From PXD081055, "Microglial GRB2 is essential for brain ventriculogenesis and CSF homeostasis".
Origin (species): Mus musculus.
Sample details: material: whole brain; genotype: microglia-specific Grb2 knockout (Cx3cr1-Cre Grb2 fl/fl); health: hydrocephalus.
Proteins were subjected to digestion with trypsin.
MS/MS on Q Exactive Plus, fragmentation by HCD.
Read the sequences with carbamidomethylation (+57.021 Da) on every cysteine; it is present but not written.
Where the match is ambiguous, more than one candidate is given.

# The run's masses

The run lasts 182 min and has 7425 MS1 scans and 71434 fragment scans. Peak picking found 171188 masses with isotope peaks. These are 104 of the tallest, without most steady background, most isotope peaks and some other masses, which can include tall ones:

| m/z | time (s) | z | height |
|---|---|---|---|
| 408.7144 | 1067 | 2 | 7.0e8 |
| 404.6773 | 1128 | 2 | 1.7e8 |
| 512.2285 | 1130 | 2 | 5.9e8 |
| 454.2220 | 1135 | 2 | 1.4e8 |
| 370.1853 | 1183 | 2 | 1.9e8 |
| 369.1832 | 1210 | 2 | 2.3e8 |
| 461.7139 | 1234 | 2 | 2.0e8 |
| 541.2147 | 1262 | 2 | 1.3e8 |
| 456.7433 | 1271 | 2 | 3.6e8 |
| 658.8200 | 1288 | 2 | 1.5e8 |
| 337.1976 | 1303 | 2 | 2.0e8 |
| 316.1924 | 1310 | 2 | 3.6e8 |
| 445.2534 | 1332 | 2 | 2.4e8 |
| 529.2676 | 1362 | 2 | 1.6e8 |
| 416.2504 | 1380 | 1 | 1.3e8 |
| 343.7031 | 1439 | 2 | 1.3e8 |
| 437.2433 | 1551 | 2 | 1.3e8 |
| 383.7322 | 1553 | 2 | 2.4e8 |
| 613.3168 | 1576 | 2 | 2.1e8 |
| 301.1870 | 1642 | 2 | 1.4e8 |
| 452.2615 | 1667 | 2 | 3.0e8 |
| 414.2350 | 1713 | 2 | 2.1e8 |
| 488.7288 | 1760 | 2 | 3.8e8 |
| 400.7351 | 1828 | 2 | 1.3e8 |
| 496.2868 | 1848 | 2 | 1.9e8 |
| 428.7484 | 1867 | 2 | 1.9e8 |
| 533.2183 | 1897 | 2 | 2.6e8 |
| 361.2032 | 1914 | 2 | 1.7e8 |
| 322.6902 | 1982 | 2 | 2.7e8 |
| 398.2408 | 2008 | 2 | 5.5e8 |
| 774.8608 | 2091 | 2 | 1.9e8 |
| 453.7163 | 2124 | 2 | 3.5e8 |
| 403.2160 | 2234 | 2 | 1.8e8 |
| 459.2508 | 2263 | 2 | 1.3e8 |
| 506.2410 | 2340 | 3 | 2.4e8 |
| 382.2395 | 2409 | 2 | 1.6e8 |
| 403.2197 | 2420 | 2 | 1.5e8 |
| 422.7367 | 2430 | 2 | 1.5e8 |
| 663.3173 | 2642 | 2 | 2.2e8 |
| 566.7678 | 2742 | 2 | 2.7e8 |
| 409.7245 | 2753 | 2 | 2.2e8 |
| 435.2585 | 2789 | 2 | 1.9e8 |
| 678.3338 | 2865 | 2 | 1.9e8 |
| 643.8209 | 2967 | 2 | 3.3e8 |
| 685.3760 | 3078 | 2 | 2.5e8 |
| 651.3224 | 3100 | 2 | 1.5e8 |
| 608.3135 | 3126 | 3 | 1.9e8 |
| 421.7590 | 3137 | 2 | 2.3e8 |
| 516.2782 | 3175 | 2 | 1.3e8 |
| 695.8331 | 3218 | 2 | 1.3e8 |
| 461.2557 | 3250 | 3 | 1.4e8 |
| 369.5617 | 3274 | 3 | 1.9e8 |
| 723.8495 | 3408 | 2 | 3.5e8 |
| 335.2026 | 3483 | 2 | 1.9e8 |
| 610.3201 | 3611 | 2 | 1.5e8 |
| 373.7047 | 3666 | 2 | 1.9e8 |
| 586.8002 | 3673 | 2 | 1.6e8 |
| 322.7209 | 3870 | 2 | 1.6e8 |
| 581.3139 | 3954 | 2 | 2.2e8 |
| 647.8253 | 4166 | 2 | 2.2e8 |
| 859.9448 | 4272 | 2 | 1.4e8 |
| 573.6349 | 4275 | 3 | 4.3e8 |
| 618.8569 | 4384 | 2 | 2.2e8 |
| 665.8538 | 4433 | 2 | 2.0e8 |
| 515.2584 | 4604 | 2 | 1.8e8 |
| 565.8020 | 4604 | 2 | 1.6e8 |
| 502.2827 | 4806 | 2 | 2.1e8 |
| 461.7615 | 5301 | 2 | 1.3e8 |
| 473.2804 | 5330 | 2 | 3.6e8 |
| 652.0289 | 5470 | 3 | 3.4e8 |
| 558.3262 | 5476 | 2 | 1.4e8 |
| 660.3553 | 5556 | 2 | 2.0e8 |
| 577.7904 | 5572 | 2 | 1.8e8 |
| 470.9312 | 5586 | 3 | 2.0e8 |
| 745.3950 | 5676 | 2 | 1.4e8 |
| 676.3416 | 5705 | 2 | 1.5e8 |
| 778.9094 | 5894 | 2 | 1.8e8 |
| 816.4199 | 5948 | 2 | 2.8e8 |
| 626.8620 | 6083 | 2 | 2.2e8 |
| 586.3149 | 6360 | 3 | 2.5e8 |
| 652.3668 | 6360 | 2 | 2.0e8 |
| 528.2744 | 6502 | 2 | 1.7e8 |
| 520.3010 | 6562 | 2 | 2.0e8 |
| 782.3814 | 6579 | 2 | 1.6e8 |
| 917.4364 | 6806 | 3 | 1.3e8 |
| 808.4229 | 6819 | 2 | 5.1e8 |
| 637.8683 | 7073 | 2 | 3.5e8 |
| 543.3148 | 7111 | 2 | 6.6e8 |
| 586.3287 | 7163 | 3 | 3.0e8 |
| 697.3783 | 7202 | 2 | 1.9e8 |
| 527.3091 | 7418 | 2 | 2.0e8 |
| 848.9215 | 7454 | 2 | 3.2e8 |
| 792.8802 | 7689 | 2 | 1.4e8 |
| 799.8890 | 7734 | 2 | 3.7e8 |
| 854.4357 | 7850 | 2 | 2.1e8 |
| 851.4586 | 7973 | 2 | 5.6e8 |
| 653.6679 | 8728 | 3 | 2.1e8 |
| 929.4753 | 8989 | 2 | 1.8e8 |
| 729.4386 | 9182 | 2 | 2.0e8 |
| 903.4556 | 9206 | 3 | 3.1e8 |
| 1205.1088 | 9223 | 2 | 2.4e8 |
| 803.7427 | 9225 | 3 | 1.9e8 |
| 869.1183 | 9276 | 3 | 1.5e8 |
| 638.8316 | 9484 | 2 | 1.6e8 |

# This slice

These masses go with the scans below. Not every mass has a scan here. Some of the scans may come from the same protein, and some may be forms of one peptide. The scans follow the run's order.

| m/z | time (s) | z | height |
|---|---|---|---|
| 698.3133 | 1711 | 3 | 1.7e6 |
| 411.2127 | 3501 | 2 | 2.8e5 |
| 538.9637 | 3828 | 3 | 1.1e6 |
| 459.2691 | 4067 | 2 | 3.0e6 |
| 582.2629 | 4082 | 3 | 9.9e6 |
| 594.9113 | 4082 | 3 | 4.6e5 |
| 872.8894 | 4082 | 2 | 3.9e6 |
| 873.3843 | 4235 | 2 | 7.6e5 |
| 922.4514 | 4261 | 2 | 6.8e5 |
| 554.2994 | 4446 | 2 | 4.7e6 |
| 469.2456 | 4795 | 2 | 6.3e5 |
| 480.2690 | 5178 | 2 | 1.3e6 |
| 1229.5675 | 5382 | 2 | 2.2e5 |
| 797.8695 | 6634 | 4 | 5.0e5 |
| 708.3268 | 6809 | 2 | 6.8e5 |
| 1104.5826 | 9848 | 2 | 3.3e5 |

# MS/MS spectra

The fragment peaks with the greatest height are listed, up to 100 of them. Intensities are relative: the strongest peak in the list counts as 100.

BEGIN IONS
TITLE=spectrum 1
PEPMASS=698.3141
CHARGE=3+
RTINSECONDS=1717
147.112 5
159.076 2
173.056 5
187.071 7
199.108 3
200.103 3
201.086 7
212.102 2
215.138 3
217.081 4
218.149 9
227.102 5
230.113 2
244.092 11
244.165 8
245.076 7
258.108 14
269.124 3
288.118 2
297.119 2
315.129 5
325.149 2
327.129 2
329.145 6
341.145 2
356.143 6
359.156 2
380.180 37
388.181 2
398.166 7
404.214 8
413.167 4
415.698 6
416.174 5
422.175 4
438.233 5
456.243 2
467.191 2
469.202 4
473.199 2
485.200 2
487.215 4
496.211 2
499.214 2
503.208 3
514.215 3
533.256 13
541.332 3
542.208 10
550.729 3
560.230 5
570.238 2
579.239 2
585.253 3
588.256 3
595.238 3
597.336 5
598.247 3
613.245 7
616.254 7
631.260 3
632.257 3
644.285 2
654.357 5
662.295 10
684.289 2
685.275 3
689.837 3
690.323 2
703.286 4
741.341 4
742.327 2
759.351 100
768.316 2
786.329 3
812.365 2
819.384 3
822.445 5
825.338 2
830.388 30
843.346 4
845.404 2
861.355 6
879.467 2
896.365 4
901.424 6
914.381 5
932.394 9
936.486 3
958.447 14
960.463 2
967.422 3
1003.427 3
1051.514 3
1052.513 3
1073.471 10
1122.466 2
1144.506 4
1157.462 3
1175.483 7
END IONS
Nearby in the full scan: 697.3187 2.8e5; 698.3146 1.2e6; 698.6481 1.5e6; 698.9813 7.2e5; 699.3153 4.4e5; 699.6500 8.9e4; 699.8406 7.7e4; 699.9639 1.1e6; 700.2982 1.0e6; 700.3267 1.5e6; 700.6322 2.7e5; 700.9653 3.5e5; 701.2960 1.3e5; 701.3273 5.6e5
Leading candidate: none found

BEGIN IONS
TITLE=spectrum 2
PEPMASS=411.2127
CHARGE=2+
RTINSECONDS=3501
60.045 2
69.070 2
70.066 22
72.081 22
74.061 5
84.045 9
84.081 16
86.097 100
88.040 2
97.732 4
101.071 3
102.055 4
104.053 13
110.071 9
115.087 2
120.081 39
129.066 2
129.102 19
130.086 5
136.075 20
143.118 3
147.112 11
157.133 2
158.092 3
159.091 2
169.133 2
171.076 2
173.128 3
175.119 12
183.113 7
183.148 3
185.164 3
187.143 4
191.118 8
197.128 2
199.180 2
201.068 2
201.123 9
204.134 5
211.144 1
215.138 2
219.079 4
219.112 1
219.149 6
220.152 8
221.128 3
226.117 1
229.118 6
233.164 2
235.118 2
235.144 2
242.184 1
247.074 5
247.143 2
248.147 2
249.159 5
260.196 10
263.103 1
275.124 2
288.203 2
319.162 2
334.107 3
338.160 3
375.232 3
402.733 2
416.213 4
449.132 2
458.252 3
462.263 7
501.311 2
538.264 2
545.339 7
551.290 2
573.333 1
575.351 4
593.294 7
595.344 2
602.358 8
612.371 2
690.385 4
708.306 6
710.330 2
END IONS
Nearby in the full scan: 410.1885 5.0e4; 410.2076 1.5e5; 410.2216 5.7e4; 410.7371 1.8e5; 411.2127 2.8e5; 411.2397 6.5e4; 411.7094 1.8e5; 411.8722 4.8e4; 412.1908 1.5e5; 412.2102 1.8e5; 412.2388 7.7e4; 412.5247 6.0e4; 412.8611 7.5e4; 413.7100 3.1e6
Leading candidate: MDISSLR (confidence 98%)
From: SH3 and PX domain-containing protein 2A (Sh3pxd2a, O89032)
Matched peaks: imm(S) (60.05), imm(L/I) (86.10), imm(D) (88.04), imm(M) (104.05), y1-NH3 (158.09), y1 (175.12), a2 (219.08), b2 (247.07), y2 (288.20), y3 (375.23), y4 (462.26), y5 (575.35), y6 (690.39)

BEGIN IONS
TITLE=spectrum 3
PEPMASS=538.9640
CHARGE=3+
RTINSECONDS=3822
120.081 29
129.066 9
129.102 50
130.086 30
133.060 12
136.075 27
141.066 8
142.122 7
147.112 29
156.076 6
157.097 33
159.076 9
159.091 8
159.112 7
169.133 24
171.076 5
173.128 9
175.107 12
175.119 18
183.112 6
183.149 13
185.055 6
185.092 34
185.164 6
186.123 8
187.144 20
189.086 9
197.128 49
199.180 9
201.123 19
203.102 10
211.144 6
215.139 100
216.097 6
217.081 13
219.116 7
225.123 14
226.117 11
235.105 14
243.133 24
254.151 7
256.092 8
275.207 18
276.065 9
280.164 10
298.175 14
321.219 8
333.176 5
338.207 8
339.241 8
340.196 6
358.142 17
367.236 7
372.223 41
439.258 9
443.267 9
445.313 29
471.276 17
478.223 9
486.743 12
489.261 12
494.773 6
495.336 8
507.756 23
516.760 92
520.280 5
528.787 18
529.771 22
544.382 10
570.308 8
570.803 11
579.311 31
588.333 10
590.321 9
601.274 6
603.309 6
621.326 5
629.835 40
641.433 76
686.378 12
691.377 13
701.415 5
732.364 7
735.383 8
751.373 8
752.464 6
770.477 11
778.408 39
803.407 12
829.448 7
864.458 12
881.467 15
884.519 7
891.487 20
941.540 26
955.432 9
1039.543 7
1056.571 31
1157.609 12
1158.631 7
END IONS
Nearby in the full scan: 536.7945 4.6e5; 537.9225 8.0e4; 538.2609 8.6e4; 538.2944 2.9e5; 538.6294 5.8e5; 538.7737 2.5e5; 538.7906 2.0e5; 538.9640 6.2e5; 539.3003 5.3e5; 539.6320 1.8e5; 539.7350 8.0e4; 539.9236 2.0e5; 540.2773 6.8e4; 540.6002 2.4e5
Leading candidate: no reliable match

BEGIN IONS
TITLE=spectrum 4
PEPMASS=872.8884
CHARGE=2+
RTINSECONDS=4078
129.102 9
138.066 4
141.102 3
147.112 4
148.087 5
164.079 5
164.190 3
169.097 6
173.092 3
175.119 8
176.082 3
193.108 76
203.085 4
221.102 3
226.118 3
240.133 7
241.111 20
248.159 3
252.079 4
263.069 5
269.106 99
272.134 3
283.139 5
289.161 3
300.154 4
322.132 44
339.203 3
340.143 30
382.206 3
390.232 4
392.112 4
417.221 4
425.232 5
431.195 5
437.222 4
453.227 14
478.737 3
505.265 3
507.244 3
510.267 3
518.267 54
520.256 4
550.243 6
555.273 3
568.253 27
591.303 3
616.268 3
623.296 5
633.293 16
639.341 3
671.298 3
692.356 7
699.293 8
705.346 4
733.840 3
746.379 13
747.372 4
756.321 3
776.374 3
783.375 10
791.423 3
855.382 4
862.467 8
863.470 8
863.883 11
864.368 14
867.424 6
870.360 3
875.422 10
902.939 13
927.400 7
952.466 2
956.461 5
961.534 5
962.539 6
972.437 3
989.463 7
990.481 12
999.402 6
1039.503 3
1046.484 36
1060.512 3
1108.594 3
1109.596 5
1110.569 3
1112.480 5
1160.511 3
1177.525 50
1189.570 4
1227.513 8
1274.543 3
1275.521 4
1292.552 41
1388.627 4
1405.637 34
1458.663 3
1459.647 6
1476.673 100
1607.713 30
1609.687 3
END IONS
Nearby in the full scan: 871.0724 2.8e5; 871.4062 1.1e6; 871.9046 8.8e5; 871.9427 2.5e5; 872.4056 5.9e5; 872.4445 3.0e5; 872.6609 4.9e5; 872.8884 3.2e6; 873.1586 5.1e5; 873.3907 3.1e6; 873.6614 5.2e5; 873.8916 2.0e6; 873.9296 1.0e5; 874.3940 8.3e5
Leading candidate: HMALDMGNEIDTQNR (confidence 99%)
From: Synaptosomal-associated protein 25 (Snap25, P60879)
Matched peaks: y1 (175.12), internal MA (203.09), a2 (241.11), b2 (269.11), y2-NH3 (272.13), y2 (289.16), internal ALD (300.15), b3-H2O (322.13), b3 (340.14), y3 (417.22), a4 (425.23), internal MALD (431.20), b4 (453.23), y4 (518.27), b5-H2O (550.24), b5 (568.25), y5-NH3 (616.27), y5 (633.29), a6 (671.30), b6 (699.29), y6 (746.38), b7 (756.32), p-H2O²⁺ (863.88), b8 (870.36), y7 (875.42), y8-NH3 (972.44), y8 (989.46), b9 (999.40), y9 (1046.48), b10 (1112.48), y10 (1177.53), b11 (1227.51), y11-H2O (1274.54), y11-NH3 (1275.52), y11 (1292.55), y12 (1405.64), y13-H2O (1458.66), y13-NH3 (1459.65), y13 (1476.67), y14 (1607.71)

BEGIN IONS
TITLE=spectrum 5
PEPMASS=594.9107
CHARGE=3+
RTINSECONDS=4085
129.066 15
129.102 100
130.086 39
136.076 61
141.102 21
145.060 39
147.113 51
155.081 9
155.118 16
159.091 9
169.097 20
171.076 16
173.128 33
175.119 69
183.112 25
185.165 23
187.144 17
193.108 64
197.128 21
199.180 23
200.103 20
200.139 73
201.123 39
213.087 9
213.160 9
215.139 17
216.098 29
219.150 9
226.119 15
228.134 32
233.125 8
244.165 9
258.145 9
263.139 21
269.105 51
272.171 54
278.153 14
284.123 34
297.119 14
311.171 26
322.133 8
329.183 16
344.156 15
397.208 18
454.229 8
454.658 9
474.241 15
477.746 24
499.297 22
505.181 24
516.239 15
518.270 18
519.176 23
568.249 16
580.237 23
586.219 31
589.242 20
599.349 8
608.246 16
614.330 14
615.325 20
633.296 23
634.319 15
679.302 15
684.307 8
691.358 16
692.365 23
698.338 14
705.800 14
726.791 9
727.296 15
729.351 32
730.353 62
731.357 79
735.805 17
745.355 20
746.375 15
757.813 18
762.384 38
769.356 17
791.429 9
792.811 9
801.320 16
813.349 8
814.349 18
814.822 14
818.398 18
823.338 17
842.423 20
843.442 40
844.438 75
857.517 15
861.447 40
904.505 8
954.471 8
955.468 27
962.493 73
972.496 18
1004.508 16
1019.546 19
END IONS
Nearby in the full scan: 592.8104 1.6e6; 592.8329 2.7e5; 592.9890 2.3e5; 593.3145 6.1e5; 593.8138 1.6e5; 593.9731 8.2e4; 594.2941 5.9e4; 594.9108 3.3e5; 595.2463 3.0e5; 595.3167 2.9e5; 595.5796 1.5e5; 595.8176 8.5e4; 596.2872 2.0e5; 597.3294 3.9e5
Leading candidate: HMALDMGNEIDTQNR with a calcium ion in place of two protons (+37.947 Da) (unlocalised) (confidence 40%); else other (confidence 60%)
From: Synaptosomal-associated protein 25 (Snap25, P60879), if the peptide is right
Matched peaks: y1 (175.12), b2 (269.11), b3-H2O (322.13), y4 (518.27), b9²⁺ (519.18), b5 (568.25), p-NH3³⁺ (589.24), y10²⁺ (608.25), y5 (633.30), y6-NH3 (729.35), y6 (746.38), y13²⁺ (757.81), y14-NH3²⁺ (814.82), y14²⁺ (823.34)

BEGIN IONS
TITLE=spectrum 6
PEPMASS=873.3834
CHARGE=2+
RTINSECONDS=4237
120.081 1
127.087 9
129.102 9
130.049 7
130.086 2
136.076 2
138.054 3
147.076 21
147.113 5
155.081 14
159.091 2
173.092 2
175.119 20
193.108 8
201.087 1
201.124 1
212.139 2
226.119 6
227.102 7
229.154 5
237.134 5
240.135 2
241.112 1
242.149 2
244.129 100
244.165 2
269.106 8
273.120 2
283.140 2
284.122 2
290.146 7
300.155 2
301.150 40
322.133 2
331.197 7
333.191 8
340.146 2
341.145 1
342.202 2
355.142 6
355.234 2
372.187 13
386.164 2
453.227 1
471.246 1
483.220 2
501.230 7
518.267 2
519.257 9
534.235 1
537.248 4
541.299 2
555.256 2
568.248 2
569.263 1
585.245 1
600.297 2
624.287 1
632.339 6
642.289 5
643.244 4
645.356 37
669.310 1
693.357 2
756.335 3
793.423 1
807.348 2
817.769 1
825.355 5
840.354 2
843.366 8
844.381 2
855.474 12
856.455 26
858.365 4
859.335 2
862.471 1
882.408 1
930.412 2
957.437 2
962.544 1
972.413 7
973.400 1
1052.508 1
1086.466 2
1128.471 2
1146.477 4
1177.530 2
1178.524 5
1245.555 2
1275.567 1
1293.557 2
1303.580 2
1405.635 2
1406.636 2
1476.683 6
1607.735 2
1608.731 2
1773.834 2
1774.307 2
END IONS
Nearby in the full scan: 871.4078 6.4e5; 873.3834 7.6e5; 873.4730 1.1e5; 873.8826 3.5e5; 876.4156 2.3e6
Relative to scan 4, the neutral mass is about 0.99 Da heavier. The peaks in common include that scan's b2, b3, b4, b5, b7 and y1. Moved by the same mass: that scan's y2 to 290.15, y4 to 519.26, y10 to 1178.52, y11 to 1293.56, y12 to 1406.64.
Leading candidate: HMALDMGNEIDTQN[Deamidated]R (confidence 70%); else other (confidence 30%)
From: Synaptosomal-associated protein 25 (Snap25, P60879), if the peptide is right
Matched peaks: y1 (175.12), a2 (241.11), b2 (269.11), y2-NH3 (273.12), y2 (290.15), b3-H2O (322.13), b3 (340.15), b4 (453.23), y4 (519.26), b5 (568.25), b7 (756.34), y10 (1178.52), y11 (1293.56), y12 (1406.64), y14 (1608.73)

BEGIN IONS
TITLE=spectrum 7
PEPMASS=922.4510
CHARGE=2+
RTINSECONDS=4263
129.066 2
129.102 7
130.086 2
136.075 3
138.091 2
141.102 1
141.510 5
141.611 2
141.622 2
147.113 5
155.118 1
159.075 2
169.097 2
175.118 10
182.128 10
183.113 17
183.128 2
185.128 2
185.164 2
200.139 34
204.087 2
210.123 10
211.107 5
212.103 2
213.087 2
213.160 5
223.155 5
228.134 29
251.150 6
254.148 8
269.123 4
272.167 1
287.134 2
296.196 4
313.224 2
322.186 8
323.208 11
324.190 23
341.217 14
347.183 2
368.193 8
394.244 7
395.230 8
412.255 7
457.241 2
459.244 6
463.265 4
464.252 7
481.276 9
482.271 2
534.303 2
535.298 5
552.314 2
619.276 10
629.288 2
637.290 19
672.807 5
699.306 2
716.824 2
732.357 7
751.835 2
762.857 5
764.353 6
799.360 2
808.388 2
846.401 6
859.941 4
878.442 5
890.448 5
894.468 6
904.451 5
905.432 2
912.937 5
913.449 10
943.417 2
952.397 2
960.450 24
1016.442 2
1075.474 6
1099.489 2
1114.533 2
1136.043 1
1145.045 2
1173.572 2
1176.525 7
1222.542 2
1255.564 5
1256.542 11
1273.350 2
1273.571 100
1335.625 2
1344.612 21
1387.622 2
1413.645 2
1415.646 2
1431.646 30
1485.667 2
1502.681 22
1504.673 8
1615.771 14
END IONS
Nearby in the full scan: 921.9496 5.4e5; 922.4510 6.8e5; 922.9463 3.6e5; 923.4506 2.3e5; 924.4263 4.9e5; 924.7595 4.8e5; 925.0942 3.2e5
Leading candidate: not identified

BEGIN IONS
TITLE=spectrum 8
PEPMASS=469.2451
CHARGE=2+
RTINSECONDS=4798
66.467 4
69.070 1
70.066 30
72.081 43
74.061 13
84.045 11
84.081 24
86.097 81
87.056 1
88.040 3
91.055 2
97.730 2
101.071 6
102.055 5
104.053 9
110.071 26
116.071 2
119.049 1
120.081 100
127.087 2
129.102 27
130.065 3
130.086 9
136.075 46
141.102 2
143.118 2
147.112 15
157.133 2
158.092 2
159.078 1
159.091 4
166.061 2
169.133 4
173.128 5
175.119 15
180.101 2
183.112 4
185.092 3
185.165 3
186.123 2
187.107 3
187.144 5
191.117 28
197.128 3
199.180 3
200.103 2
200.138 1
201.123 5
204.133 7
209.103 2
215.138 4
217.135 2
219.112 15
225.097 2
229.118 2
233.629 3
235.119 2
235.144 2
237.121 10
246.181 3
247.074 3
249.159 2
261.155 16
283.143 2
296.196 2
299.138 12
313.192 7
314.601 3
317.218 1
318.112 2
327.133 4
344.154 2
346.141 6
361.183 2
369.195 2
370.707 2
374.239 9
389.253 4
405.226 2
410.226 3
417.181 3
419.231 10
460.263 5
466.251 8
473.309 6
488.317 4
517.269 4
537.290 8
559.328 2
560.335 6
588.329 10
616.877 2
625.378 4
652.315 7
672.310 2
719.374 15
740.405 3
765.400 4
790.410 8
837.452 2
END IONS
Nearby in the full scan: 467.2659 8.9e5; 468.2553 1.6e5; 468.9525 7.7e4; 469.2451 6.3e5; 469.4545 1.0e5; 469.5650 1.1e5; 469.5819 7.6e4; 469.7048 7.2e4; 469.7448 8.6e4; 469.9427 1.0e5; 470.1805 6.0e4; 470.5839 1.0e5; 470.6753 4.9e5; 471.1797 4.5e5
Leading candidate: FAMDVIGGK (confidence 99%)
From: Tyrosine-protein phosphatase non-receptor type 23 (Ptpn23, Q6PB44)
Matched peaks: imm(V) (72.08), imm(K-NH3) (84.08), imm(L/I) (86.10), imm(D) (88.04), imm(M) (104.05), imm(F) (120.08), y1-H2O (129.10), y1-NH3 (130.09), y1 (147.11), y2-H2O (186.12), y2-NH3 (187.11), a2 (191.12), y2 (204.13), b2 (219.11), internal MD (247.07), y3 (261.16), internal AMD (318.11), internal MDV (346.14), y4 (374.24), internal AMDV (417.18), y5 (473.31), y6 (588.33), y7 (719.37), y8 (790.41)

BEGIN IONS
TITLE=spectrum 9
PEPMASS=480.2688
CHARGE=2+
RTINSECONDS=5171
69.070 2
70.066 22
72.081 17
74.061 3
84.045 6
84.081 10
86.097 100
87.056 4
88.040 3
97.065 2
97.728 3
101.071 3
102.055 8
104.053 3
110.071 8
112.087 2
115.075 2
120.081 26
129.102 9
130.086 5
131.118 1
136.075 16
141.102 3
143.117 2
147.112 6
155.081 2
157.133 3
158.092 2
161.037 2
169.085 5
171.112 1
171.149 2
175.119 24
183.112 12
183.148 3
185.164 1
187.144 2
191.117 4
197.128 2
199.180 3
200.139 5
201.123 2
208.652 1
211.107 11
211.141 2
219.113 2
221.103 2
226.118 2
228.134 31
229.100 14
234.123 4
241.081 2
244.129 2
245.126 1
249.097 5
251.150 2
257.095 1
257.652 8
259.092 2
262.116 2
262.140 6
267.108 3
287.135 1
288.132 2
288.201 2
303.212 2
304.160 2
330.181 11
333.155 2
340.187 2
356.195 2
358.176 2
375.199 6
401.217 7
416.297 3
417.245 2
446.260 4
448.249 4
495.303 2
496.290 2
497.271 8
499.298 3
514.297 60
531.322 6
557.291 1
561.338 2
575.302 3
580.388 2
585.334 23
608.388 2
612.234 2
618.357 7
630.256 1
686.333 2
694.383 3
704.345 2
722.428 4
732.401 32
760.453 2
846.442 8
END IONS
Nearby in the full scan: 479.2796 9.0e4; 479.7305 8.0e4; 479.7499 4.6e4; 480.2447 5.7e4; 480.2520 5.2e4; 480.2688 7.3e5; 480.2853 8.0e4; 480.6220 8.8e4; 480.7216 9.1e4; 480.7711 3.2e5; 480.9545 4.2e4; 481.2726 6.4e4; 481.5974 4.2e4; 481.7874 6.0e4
Leading candidate: LNFAPLER (confidence 99%)
From: Nardilysin (Nrdc, Q8BHG1)
Matched peaks: imm(P) (70.07), imm(E-H2O) (84.05), imm(L/I) (86.10), imm(N) (87.06), imm(E) (102.06), imm(R-NH3) (112.09), imm(F) (120.08), y1-NH3 (158.09), y1 (175.12), internal FA-CO (191.12), a2 (200.14), b2-NH3 (211.11), internal FA (219.11), b2 (228.13), internal NF-CO (234.12), y4²⁺ (257.65), internal NF (262.12), y2-NH3 (287.14), y2 (304.16), internal NFA (333.16), internal PLE (340.19), b3-NH3 (358.18), b3 (375.20), y3 (417.25), y4-H2O (496.29), y4-NH3 (497.27), y4 (514.30), y5 (585.33), y6 (732.40), y7 (846.44)

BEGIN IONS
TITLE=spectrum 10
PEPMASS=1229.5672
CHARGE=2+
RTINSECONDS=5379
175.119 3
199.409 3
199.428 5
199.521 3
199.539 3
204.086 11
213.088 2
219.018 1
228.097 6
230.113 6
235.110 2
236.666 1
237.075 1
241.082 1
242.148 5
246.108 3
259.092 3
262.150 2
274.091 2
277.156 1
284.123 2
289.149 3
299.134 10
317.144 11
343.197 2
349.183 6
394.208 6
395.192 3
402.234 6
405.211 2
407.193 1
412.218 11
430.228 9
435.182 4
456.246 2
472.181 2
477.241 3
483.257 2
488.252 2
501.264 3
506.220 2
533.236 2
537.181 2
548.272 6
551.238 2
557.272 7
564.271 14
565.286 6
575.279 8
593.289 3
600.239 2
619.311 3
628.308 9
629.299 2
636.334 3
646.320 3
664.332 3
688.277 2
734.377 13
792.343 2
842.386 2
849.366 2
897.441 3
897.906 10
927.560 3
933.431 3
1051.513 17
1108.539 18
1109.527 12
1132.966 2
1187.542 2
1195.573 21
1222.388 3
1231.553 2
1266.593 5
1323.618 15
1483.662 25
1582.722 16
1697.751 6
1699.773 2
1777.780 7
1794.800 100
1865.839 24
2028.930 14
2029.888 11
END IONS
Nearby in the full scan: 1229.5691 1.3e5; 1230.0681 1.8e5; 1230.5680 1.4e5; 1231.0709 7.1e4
Leading candidate: STGALYAPDVCGASGPGYGISQSSR (confidence 99%)
From: Clasp2 protein (Clasp2, B9EJA4)
Matched peaks: y1 (175.12), internal PD (213.09), b3-H2O (228.10), internal TGA (230.11), internal GAL (242.15), b3 (246.11), y2 (262.15), internal LY (277.16), internal APD (284.12), a4 (289.15), b4-H2O (299.13), b4 (317.14), internal TGAL (343.20), y3 (349.18), a5 (402.23), internal GALY (405.21), b5-H2O (412.22), b5 (430.23), internal PDVC (472.18), y4 (477.24), internal PGYGI (488.25), y5 (564.27), b6-H2O (575.28), b6 (593.29), internal PDVCGA (600.24), a7 (636.33), b7-H2O (646.32), b7 (664.33), y7 (734.38), y8 (897.44), y18²⁺ (897.91), y19²⁺ (933.43), y10 (1051.51), y11 (1108.54), y12 (1195.57), y13 (1266.59), y14 (1323.62), y15 (1483.66), y16 (1582.72), y17 (1697.75), y18-NH3 (1777.78), y18 (1794.80), y19 (1865.84)

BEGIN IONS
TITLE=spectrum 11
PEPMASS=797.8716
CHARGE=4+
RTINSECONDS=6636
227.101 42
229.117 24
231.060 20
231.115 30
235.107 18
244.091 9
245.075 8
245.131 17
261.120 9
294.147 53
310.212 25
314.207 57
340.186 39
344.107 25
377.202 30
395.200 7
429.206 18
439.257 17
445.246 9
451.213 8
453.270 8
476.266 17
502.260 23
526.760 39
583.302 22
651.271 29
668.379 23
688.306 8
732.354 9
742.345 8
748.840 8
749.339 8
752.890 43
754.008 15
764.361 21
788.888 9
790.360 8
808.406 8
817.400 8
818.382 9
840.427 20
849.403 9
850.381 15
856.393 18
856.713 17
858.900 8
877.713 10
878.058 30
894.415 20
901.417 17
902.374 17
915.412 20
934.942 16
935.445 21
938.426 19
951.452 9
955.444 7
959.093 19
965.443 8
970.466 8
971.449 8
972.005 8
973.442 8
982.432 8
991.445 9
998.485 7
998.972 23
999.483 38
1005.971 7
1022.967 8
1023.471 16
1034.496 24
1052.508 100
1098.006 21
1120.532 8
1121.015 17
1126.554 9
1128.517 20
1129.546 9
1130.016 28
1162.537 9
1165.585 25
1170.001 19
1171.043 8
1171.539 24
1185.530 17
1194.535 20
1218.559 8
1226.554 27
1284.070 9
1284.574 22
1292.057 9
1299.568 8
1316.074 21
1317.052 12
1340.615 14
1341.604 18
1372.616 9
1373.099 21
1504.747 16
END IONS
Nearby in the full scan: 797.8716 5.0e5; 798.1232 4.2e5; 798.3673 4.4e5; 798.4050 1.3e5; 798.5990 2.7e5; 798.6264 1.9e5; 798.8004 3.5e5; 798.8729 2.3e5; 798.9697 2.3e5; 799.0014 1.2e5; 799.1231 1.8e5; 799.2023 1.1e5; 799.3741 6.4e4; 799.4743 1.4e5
Leading candidate: TLVMLDEQGEQLDRVEEGMNHINQDM[Oxidation]K (confidence 90%)
From: a variant or close relative of Synaptosomal-associated protein 25 (Snap25, P60879)
Matched peaks: y2 (294.15), b3 (314.21), b4 (445.25), y7²⁺ (451.21), y5 (651.27), y6 (764.36), y14-NH3²⁺ (850.38), y14²⁺ (858.90), y22³⁺ (877.71), y7 (901.42), y23³⁺ (915.41), y24³⁺ (959.09), y19-CH4SO²⁺ (1098.01), y19-H2O²⁺ (1121.02), y19²⁺ (1130.02), y22-CH4SO²⁺ (1284.07), y22-CH4SO²⁺ isotope (1284.57), y22²⁺ (1316.07), y23-CH4SO²⁺ (1340.62), y23²⁺ (1372.62)

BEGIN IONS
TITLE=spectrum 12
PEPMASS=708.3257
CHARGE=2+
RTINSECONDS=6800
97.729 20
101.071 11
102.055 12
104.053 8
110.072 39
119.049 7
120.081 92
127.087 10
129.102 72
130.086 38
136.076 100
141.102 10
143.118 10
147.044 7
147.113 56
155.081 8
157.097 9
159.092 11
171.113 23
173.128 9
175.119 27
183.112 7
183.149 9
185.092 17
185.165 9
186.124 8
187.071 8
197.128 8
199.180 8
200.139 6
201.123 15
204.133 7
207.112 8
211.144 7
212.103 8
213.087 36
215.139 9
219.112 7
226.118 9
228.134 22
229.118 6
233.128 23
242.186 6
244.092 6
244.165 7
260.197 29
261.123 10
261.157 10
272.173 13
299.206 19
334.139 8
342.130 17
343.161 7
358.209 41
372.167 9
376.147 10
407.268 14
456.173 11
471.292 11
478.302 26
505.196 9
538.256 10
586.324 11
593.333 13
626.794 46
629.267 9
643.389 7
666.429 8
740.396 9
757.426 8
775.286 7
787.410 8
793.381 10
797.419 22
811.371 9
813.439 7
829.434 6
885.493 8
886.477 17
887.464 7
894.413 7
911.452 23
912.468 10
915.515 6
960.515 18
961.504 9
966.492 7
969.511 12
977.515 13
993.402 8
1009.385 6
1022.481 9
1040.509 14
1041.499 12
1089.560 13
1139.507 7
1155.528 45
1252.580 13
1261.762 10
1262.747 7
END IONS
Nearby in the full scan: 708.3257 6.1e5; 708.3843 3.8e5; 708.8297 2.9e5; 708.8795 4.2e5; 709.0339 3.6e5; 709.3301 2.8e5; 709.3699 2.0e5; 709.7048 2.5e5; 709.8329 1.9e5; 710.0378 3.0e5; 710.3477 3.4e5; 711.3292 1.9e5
Leading candidate: YPDENGFDAFLK (confidence 99%)
From: Nardilysin (Nrdc, Q8BHG1)
Matched peaks: imm(E) (102.06), imm(F) (120.08), y1-H2O (129.10), y1-NH3 (130.09), imm(Y) (136.08), y1 (147.11), a2 (233.13), y2-H2O (242.19), y2 (260.20), b2 (261.12), internal FDA (334.14), internal PDE (342.13), b3 (376.15), y3 (407.27), internal PDEN (456.17), y4 (478.30), b4 (505.20), y5 (593.33), y11²⁺ (626.79), y6 (740.40), y7 (797.42), y8 (911.45), b9 (1009.39), y9-H2O (1022.48), y9 (1040.51), y10 (1155.53), y11 (1252.58)
Likely co-fragmented peptide: LGGVEFNIDLPNK (2+, m/z 708.38): b2 (171.11), b3 (228.13), y2 (261.16), y3 (358.21), y4 (471.29), y8 (960.52), y9 (1089.56)

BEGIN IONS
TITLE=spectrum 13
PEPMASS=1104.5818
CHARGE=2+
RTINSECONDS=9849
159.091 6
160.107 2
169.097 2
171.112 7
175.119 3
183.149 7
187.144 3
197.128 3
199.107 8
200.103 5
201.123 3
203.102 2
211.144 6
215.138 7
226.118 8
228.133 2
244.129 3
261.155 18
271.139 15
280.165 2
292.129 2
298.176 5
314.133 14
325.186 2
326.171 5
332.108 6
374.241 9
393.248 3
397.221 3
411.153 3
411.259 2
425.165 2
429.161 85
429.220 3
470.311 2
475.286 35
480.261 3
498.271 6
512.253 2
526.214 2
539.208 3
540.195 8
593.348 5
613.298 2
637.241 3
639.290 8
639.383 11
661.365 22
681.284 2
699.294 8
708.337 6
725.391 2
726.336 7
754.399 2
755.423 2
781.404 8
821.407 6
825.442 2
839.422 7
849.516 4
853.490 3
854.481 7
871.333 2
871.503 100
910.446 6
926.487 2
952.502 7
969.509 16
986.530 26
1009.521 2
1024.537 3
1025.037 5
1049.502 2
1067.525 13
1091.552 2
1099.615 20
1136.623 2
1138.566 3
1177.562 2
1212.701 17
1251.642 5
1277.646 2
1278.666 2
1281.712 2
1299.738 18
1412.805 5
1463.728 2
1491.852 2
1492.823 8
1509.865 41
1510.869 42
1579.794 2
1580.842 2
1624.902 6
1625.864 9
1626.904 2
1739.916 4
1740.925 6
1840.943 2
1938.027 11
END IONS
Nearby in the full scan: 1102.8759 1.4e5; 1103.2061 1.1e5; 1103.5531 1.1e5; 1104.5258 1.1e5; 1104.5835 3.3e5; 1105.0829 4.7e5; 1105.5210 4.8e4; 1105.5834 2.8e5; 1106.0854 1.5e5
Leading candidate: AAQPTDDPLSLLDPLWTLNK (confidence 99%)
From: Tyrosine-protein phosphatase non-receptor type 23 (Ptpn23, Q6PB44)
Matched peaks: imm(W) (159.09), internal PT-CO (171.11), internal PL-CO (183.15), internal TL-CO (187.14), internal TL-H2O (197.13), internal PT (199.11), internal AQ (200.10), internal LS (201.12), internal PL (211.14), internal TL (215.14), internal QP (226.12), internal LN (228.13), y2-NH3 (244.13), y2 (261.16), b3 (271.14), internal PLS-H2O (280.17), internal PLS (298.18), internal PTD (314.13), internal DPL (326.17), internal TDD (332.11), y3 (374.24), internal PLW (397.22), internal PLSL (411.26), internal PTDD (429.16), y4 (475.29), internal PLWT (498.27), internal DPLW (512.25), internal PTDDP (526.21), y5 (661.37), b7-H2O (681.28), b7 (699.29), y7-H2O (853.49), y7-NH3 (854.48), y7 (871.50), y17²⁺ (969.51), y8 (986.53), y18-H2O²⁺ (1024.54), y18-NH3²⁺ (1025.04), y9 (1099.62), y10 (1212.70), y11-H2O (1281.71), y11 (1299.74), y12 (1412.81), y13-H2O (1491.85), y13-NH3 (1492.82), y13 (1509.87), y13 isotope (1510.87), y14 (1624.90), y15 (1739.92), y15 isotope (1740.93), y17 (1938.03)

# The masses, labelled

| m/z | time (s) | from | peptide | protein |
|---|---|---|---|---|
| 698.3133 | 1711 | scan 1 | unlabelled | - |
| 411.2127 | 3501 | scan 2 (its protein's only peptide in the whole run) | MDISSLR | Sh3pxd2a (rests on one peptide) |
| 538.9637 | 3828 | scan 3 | unlabelled | - |
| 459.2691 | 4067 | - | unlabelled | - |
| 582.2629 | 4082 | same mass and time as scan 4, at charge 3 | HMALDMGNEIDTQNR | Snap25 |
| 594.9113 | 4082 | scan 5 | HMALDMGNEIDTQNR, carrying a calcium ion in place of two protons (+37.947 Da) at an undetermined site (only a guess) | Snap25, if the peptide is right |
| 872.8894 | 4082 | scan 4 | HMALDMGNEIDTQNR | Snap25 |
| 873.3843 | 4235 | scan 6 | HMALDMGNEIDTQN[Deamidated]R (uncertain) | Snap25, if the peptide is right |
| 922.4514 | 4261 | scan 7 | unlabelled | - |
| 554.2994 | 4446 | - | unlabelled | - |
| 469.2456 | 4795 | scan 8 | FAMDVIGGK | Ptpn23 |
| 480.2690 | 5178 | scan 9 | LNFAPLER | Nrdc |
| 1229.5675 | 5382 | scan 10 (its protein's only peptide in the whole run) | STGALYAPDVCGASGPGYGISQSSR | Clasp2 (rests on one peptide) |
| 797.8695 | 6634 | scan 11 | TLVMLDEQGEQLDRVEEGMNHINQDM[Oxidation]K | a variant or close relative of Snap25 |
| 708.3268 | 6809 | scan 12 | YPDENGFDAFLK | Nrdc |
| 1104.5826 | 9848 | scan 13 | AAQPTDDPLSLLDPLWTLNK | Ptpn23 |

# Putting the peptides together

- Scans 4 and 11: 2 peptides of Synaptosomal-associated protein 25 (Snap25, P60879) or of its close relatives. Scans 5 and 6 may belong here too.
- Scans 8 and 13: 2 peptides of Tyrosine-protein phosphatase non-receptor type 23 (Ptpn23, Q6PB44). These scans cover residues 300-308 and 1672-1691 of its 1692 residues.
- Scans 9 and 12: 2 peptides of Nardilysin (Nrdc, Q8BHG1). These scans cover residues 257-268 and 892-899 of its 1161 residues.